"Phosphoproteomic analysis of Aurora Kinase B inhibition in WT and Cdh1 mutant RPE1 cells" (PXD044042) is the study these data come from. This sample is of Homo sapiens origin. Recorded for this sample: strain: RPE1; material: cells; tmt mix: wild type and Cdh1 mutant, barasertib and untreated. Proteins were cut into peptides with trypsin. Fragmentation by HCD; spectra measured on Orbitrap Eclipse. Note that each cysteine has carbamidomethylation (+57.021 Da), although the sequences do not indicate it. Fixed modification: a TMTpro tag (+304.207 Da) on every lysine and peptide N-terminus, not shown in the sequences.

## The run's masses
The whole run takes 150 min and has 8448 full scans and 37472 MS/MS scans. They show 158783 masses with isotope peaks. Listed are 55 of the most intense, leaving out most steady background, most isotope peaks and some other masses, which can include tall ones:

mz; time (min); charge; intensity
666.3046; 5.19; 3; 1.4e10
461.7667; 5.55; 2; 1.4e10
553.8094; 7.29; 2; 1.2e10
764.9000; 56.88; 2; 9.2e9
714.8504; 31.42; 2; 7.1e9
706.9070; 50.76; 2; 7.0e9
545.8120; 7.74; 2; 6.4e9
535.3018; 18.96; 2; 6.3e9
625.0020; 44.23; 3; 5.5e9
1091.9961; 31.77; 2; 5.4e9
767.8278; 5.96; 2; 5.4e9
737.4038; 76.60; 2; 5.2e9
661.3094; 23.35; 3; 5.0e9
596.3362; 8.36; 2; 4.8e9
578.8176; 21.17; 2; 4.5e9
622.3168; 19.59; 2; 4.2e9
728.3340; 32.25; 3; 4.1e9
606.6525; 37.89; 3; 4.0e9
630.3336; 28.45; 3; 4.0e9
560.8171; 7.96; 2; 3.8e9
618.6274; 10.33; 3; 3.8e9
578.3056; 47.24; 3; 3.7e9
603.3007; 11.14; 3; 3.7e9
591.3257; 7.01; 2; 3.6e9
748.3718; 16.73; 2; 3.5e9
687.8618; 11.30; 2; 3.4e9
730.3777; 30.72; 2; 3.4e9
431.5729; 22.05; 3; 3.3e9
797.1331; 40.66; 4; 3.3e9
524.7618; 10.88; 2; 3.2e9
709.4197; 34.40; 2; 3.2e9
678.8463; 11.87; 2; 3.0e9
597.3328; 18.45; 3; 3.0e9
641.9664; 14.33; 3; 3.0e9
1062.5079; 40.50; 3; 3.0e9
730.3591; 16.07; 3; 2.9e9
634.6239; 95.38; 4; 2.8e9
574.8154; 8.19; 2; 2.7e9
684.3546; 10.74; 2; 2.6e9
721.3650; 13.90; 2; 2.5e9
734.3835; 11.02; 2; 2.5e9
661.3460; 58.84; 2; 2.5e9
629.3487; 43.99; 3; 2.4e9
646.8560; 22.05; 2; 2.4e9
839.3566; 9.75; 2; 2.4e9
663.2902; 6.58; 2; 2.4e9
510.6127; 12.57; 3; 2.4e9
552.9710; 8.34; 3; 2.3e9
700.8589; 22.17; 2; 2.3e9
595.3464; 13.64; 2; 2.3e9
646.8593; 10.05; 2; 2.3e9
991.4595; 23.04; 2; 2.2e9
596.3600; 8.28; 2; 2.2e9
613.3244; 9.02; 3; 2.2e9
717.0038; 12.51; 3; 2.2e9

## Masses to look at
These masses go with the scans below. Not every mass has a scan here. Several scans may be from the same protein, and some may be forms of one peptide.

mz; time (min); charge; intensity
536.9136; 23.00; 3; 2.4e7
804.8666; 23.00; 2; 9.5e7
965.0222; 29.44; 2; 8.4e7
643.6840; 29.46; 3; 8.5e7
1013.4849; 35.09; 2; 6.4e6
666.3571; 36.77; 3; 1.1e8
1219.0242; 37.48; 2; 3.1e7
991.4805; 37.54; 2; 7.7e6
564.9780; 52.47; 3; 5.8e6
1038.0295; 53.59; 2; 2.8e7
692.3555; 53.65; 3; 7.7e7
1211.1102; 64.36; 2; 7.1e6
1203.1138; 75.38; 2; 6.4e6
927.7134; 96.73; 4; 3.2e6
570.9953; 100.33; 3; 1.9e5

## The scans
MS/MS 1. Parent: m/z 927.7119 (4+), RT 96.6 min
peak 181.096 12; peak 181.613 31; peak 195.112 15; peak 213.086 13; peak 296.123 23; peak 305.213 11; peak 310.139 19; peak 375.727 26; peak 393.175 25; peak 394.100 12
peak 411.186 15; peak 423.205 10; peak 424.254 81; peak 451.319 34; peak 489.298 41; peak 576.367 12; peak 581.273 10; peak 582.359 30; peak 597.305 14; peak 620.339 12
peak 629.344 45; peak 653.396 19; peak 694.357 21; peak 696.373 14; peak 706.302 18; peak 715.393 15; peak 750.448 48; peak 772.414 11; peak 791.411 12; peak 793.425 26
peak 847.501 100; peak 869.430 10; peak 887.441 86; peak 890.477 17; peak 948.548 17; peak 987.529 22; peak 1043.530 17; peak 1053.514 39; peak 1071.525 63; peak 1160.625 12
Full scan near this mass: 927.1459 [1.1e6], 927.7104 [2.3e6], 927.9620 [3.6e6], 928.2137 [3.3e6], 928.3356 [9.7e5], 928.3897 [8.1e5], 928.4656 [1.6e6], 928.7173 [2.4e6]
First choice: PSPEGDPSPPPPPMS[Phospho]ALVPDTPPDTPPAMK
Probability correct: 0.45
Next best: PSPEGDPSPPPPPMSALVPDT[Phospho]PPDTPPAMK (prob. 0.30); PSPEGDPS[Phospho]PPPPPMSALVPDTPPDTPPAMK (prob. 0.15)
Positional isomers that this scan does not fully resolve.
Protein: MAP7 domain-containing protein 1 (MAP7D1, Q3KQU3)
Identified fragments, taking the likeliest candidate:
* 451.319 = y1
* 582.359 = y2
* 653.396 = y3
* 750.448 = y4
* 375.727 = y4(2+)
* 847.501 = y5
* 424.254 = y5(2+)
* 948.548 = y6
* 1160.625 = y8
* 629.344 = y9(2+)
* 489.298 = b2
* 715.393 = b4
* 772.414 = b5
* 887.441 = b6
* 1071.525 = b8
* 620.339 = y9-H2O(2+)
* 869.430 = b6-H2O
* 1053.514 = b8-H2O
* 1043.530 = a8
* 195.112 = internal-PP
* 213.086 = internal-DP
* 310.139 = internal-PPD
* 411.186 = internal-PDTP
* 423.205 = internal-PPPM
* 305.213 = intact tag

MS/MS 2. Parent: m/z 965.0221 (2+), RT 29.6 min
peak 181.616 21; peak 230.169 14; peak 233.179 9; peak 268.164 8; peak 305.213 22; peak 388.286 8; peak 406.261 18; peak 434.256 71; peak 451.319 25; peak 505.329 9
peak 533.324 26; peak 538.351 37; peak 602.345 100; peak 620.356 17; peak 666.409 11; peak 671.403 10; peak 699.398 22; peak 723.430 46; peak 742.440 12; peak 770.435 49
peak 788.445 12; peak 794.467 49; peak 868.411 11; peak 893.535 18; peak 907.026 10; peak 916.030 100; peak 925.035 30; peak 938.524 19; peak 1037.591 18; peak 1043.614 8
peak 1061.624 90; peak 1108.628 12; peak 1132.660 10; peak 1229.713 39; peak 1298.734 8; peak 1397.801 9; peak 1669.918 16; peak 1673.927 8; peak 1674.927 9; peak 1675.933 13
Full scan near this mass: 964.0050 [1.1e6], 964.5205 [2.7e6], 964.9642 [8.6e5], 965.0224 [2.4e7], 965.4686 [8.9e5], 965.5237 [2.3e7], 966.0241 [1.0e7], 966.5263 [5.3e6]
First choice: EVS[Phospho]PAPAVAGQSK
Probability correct: 0.99
Protein: Signal-induced proliferation-associated 1-like protein 3 (SIPA1L3, O60292)
Identified fragments:
* 451.319 = y1
* 538.351 = y2
* 666.409 = y3
* 723.430 = y4
* 794.467 = y5
* 893.535 = y6
* 1061.624 = y8
* 1132.660 = y9
* 1229.713 = y10
* 434.256 = b1
* 533.324 = b2
* 868.411 = b5
* 1043.614 = y8-H2O
* 1298.734 = y11-H3PO4
* 1397.801 = y12-H3PO4
* 602.345 = b3-H3PO4
* 699.398 = b4-H3PO4
* 770.435 = b5-H3PO4
* 938.524 = b7-H3PO4
* 1037.591 = b8-H3PO4
* 1108.628 = b9-H3PO4
* 406.261 = a1
* 505.329 = a2
* 916.030 = precursor-H3PO4(2+)
* 268.164 = internal-PAV
* 305.213 = intact tag

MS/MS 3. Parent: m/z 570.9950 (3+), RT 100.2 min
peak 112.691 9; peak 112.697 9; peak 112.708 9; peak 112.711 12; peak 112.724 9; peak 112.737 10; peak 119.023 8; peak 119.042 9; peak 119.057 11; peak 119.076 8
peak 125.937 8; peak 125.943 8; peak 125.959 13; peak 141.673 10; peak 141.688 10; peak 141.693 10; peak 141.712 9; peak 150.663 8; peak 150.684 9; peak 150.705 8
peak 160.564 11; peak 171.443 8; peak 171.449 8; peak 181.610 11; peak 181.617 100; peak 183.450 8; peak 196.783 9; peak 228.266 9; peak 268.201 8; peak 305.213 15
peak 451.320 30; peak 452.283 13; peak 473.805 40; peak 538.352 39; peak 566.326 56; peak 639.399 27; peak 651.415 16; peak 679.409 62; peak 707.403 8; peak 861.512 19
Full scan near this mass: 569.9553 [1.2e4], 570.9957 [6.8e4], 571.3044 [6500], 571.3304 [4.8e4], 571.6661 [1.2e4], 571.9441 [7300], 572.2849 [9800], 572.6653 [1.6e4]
First choice: FNLIS[Phospho]LTSK
Probability correct: 0.99
Protein: Signal-induced proliferation-associated 1-like protein 3 (SIPA1L3, O60292)
Identified fragments:
* 451.320 = y1
* 538.352 = y2
* 639.399 = y3
* 452.283 = b1
* 566.326 = b2
* 679.409 = b3
* 861.512 = b5-H3PO4
* 651.415 = a3
* 305.213 = intact tag

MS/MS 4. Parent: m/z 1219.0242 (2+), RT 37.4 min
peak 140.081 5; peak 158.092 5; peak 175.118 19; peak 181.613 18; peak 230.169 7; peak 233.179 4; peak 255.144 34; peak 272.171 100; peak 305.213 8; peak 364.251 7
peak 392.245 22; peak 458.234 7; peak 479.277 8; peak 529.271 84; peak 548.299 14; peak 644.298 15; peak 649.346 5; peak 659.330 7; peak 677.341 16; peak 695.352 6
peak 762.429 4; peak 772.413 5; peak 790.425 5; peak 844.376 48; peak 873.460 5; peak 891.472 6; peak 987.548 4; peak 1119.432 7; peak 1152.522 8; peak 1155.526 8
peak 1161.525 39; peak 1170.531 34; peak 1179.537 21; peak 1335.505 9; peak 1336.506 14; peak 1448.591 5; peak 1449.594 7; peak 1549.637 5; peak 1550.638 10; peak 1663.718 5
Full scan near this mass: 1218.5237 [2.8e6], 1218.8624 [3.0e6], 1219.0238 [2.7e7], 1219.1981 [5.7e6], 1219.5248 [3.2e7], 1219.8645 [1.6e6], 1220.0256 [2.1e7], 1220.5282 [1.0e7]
First choice: SSS[Phospho]EITLSECDAEDAGEPR
Probability correct: 0.95
Protein: Signal-induced proliferation-associated 1-like protein 3 (SIPA1L3, O60292)
Identified fragments:
* 175.118 = y1
* 272.171 = y2
* 458.234 = y4
* 529.271 = y5
* 644.298 = y6
* 844.376 = y8
* 1119.432 = y10
* 1335.505 = y12
* 1448.591 = y13
* 1549.637 = y14
* 392.245 = b1
* 479.277 = b2
* 158.092 = y1-NH3
* 255.144 = y2-NH3
* 548.299 = b3-H3PO4
* 677.341 = b4-H3PO4
* 790.425 = b5-H3PO4
* 891.472 = b6-H3PO4
* 364.251 = a1
* 305.213 = intact tag
* 1336.506 = y12 isotope
* 1449.594 = y13 isotope

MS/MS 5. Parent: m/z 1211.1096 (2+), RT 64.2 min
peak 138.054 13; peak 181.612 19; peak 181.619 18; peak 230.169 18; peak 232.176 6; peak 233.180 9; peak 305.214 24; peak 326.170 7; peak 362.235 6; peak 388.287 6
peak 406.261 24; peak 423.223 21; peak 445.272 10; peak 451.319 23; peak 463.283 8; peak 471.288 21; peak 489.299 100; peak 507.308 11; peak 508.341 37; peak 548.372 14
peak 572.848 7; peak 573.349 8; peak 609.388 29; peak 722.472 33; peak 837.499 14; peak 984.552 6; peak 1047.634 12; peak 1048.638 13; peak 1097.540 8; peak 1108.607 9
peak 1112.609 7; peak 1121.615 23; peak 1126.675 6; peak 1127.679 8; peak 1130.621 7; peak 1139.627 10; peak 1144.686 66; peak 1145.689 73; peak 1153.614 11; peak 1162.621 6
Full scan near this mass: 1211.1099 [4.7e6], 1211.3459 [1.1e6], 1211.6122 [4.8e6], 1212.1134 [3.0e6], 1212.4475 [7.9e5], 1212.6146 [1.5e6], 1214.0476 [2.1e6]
First choice: TTPT[Phospho]M[Oxidation]SEEPPLDLTGK
Probability correct: 0.45
Next best: TTPTM[Oxidation]S[Phospho]EEPPLDLTGK (prob. 0.40); TT[Phospho]PTM[Oxidation]SEEPPLDLTGK (prob. 0.10)
Positional isomers that this scan does not fully resolve.
Protein: Signal-induced proliferation-associated 1-like protein 3 (SIPA1L3, O60292)
Identified fragments, taking the likeliest candidate:
* 451.319 = y1
* 508.341 = y2
* 609.388 = y3
* 722.472 = y4
* 837.499 = y5
* 1047.634 = y7
* 1144.686 = y8
* 572.848 = y8(2+)
* 406.261 = b1
* 507.308 = b2
* 1126.675 = y8-H2O
* 489.299 = b2-H2O
* 326.170 = internal-PLD
* 423.223 = internal-PPLD
* 305.214 = intact tag
* 573.349 = y8(2+) isotope
* 1048.638 = y7 isotope
* 1127.679 = y8-H2O isotope
* 1145.689 = y8 isotope

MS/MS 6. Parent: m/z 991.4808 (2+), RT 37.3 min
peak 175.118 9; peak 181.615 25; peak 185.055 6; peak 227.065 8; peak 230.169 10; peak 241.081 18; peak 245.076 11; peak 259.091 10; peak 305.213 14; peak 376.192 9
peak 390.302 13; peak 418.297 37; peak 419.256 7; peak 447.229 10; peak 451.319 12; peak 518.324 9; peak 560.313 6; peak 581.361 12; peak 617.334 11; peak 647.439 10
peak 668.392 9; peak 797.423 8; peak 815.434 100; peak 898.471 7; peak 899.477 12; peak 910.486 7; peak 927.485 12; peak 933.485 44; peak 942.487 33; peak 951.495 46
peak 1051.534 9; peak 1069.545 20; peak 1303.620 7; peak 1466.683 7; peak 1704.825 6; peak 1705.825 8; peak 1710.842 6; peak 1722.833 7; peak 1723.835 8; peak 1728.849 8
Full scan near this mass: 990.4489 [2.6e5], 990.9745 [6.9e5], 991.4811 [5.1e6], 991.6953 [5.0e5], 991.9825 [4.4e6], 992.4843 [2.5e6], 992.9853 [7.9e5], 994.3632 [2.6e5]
First choice: LYSSGSST[Phospho]PTGLAGGSR
Probability correct: 0.95
Protein: Signal-induced proliferation-associated 1-like protein 3 (SIPA1L3, O60292)
Identified fragments:
* 175.118 = y1
* 376.192 = y4
* 447.229 = y5
* 560.313 = y6
* 617.334 = y7
* 815.434 = y9
* 418.297 = b1
* 581.361 = b2
* 668.392 = b3
* 899.477 = b6
* 797.423 = y9-H2O
* 898.471 = y10-H3PO4
* 1303.620 = y15-H3PO4
* 1466.683 = y16-H3PO4
* 1069.545 = b8-H3PO4
* 390.302 = a1
* 942.487 = precursor-H3PO4(2+)
* 305.213 = intact tag

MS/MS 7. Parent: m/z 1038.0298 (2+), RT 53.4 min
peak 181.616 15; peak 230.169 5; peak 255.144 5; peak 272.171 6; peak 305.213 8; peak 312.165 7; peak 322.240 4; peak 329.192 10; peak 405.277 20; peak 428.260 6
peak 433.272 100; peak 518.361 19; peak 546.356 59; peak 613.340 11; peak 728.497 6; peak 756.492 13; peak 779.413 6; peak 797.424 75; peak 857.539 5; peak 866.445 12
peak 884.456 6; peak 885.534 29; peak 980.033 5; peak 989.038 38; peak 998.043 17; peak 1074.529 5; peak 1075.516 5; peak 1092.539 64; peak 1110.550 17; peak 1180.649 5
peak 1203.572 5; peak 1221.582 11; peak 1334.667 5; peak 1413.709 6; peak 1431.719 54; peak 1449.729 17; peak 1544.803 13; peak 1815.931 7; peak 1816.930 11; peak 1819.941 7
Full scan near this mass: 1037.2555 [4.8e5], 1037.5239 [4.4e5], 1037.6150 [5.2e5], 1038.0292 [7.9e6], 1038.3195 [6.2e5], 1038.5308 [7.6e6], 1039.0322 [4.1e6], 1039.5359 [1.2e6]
First choice: QLPLEPES[Phospho]PSGQVGPR
Probability correct: 0.99
Protein: MAP7 domain-containing protein 1 (MAP7D1, Q3KQU3)
Identified fragments:
* 272.171 = y2
* 329.192 = y3
* 428.260 = y4
* 613.340 = y6
* 797.424 = y8
* 433.272 = b1
* 546.356 = b2
* 756.492 = b4
* 885.534 = b5
* 255.144 = y2-NH3
* 312.165 = y3-NH3
* 779.413 = y8-H2O
* 866.445 = y9-H3PO4
* 1092.539 = y11-H3PO4
* 1221.582 = y12-H3PO4
* 1334.667 = y13-H3PO4
* 1431.719 = y14-H3PO4
* 1544.803 = y15-H3PO4
* 1180.649 = b8-H3PO4
* 405.277 = a1
* 518.361 = a2
* 728.497 = a4
* 857.539 = a5
* 989.038 = precursor-H3PO4(2+)
* 305.213 = intact tag

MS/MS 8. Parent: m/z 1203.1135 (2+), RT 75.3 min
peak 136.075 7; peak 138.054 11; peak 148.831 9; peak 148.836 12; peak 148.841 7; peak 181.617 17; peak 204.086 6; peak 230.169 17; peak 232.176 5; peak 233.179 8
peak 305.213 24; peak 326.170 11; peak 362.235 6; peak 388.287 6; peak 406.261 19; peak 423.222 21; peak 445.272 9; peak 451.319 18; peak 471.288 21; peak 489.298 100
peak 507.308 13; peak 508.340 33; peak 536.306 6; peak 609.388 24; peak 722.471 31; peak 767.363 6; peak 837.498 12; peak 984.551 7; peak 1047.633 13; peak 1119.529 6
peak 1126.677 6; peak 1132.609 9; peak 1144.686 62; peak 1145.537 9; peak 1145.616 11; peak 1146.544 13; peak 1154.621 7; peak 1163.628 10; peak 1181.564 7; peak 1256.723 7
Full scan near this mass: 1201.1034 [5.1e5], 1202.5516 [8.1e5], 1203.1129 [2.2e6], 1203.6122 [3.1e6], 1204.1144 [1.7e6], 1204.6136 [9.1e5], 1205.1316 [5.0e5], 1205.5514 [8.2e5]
First choice: TT[Phospho]PTMSEEPPLDLTGK
Probability correct: 0.45
Next best: TTPT[Phospho]MSEEPPLDLTGK (prob. 0.35); TTPTMS[Phospho]EEPPLDLTGK (prob. 0.15)
Positional isomers that this scan does not fully resolve.
Protein: Signal-induced proliferation-associated 1-like protein 3 (SIPA1L3, O60292)
Identified fragments, taking the likeliest candidate:
* 451.319 = y1
* 508.340 = y2
* 609.388 = y3
* 722.471 = y4
* 837.498 = y5
* 1047.633 = y7
* 1144.686 = y8
* 406.261 = b1
* 1126.677 = y8-H2O
* 489.298 = b2-H3PO4
* 767.363 = b4-H2O
* 326.170 = internal-PLD
* 423.222 = internal-PPLD
* 536.306 = internal-PPLDL
* 305.213 = intact tag

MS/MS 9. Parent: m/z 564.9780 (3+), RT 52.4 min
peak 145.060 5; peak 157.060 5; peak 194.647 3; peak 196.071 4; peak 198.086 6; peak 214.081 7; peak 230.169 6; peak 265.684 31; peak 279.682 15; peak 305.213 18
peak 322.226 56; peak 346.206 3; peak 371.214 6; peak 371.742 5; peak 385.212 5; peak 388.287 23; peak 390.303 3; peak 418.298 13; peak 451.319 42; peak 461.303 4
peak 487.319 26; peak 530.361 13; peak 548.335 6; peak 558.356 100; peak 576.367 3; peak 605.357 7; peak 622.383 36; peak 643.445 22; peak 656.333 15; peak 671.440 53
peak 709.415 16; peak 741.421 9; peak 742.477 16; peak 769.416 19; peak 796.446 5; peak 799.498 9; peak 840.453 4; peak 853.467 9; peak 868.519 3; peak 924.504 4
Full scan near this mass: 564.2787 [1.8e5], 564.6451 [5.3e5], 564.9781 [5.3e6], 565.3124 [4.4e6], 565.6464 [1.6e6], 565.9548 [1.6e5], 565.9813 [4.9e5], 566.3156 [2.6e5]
First choice: LS[Phospho]AIAGSSGNK
Probability correct: 0.99
Protein: Signal-induced proliferation-associated 1-like protein 3 (SIPA1L3, O60292)
Identified fragments:
* 451.319 = y1
* 622.383 = y3
* 709.415 = y4
* 796.446 = y5
* 853.467 = y6
* 924.504 = y7
* 418.298 = b1
* 656.333 = b3
* 769.416 = b4
* 840.453 = b5
* 548.335 = y2-NH3
* 605.357 = y3-NH3
* 346.206 = y4-H2O(2+)
* 487.319 = b2-H3PO4
* 558.356 = b3-H3PO4
* 671.440 = b4-H3PO4
* 742.477 = b5-H3PO4
* 799.498 = b6-H3PO4
* 390.303 = a1
* 741.421 = a4
* 145.060 = internal-GS
* 305.213 = intact tag

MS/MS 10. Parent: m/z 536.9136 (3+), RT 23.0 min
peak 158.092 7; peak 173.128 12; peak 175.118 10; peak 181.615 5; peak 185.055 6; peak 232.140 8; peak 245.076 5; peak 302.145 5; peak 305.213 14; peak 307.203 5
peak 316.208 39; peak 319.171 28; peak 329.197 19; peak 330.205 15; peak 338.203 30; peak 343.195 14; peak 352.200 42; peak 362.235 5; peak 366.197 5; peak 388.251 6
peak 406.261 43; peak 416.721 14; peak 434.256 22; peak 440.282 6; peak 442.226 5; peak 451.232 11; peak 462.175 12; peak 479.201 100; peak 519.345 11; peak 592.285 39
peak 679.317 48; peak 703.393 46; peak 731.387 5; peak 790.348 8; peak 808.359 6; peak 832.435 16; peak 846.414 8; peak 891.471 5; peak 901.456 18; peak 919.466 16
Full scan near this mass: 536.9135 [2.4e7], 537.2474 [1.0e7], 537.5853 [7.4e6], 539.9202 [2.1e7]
First choice: TLS[Phospho]DESLCSGR
Probability correct: 0.99
Protein: Signal-induced proliferation-associated 1-like protein 3 (SIPA1L3, O60292)
Identified fragments:
* 175.118 = y1
* 232.140 = y2
* 319.171 = y3
* 479.201 = y4
* 592.285 = y5
* 679.317 = y6
* 808.359 = y7
* 406.261 = b1
* 519.345 = b2
* 158.092 = y1-NH3
* 302.145 = y3-NH3
* 462.175 = y4-NH3
* 790.348 = y7-H2O
* 703.393 = b4-H3PO4
* 832.435 = b5-H3PO4
* 919.466 = b6-H3PO4
* 245.076 = internal-DE
* 305.213 = intact tag

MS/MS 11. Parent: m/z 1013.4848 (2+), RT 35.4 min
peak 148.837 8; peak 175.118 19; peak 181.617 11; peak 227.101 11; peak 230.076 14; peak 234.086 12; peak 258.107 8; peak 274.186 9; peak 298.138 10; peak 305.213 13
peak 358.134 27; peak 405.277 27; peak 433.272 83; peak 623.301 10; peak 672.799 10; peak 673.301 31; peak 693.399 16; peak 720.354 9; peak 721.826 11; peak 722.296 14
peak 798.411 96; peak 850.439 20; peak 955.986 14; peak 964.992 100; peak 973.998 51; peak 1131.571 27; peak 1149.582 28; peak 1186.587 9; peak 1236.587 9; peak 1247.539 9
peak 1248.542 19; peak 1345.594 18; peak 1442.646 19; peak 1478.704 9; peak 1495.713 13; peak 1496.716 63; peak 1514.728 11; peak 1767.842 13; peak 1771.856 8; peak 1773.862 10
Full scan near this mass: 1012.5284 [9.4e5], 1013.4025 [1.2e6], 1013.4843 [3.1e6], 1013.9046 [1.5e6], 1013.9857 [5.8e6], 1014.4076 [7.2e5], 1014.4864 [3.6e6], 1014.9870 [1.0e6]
First choice: QPSGSFST[Phospho]PGSATYVR
Probability correct: 0.35
Next best: QPSGSFS[Phospho]TPGSATYVR (prob. 0.20); QPSGS[Phospho]FSTPGSATYVR (prob. 0.20); QPS[Phospho]GSFSTPGSATYVR (prob. 0.15)
Positional isomers that this scan does not fully resolve.
Protein: Signal-induced proliferation-associated 1-like protein 3 (SIPA1L3, O60292)
Identified fragments, taking the likeliest candidate:
* 175.118 = y1
* 274.186 = y2
* 850.439 = y8
* 433.272 = b1
* 1247.539 = y11-H2O
* 1248.542 = y11-NH3
* 1495.713 = y15-H3PO4
* 405.277 = a1
* 305.213 = intact tag

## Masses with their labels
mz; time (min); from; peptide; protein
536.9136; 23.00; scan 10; TLS[Phospho]DESLCSGR; SIPA1L3
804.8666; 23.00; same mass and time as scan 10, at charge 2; TLS[Phospho]DESLCSGR; SIPA1L3
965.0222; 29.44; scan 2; EVS[Phospho]PAPAVAGQSK; SIPA1L3
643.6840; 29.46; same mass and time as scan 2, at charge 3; EVS[Phospho]PAPAVAGQSK; SIPA1L3
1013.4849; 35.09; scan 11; QPSGSFST[Phospho]PGSATYVR (site uncertain); SIPA1L3
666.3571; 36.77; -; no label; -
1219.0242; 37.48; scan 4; SSS[Phospho]EITLSECDAEDAGEPR; SIPA1L3
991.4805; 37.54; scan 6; LYSSGSST[Phospho]PTGLAGGSR; SIPA1L3
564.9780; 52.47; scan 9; LS[Phospho]AIAGSSGNK; SIPA1L3
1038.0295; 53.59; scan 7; QLPLEPES[Phospho]PSGQVGPR; MAP7D1
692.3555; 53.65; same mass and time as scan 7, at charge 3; QLPLEPES[Phospho]PSGQVGPR; MAP7D1
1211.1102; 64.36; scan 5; TTPT[Phospho]M[Oxidation]SEEPPLDLTGK (site uncertain); SIPA1L3
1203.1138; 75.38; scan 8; TT[Phospho]PTMSEEPPLDLTGK (site uncertain); SIPA1L3
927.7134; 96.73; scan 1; PSPEGDPSPPPPPMS[Phospho]ALVPDTPPDTPPAMK (site uncertain); MAP7D1
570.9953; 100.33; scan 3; FNLIS[Phospho]LTSK; SIPA1L3

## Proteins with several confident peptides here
- Scans 1 and 7: 2 peptides of MAP7 domain-containing protein 1 (MAP7D1, Q3KQU3). These scans cover residues 27-56 and 63-78 of its 841 residues.
- Scans 2, 3, 4, 5, 6, 8, 9, 10 and 11: 8 peptides of Signal-induced proliferation-associated 1-like protein 3 (SIPA1L3, O60292). These scans cover residues 170-188, 844-852, 1156-1171, 1232-1242, 1362-1374, 1380-1396, 1542-1552 and 1702-1717 of its 1781 residues.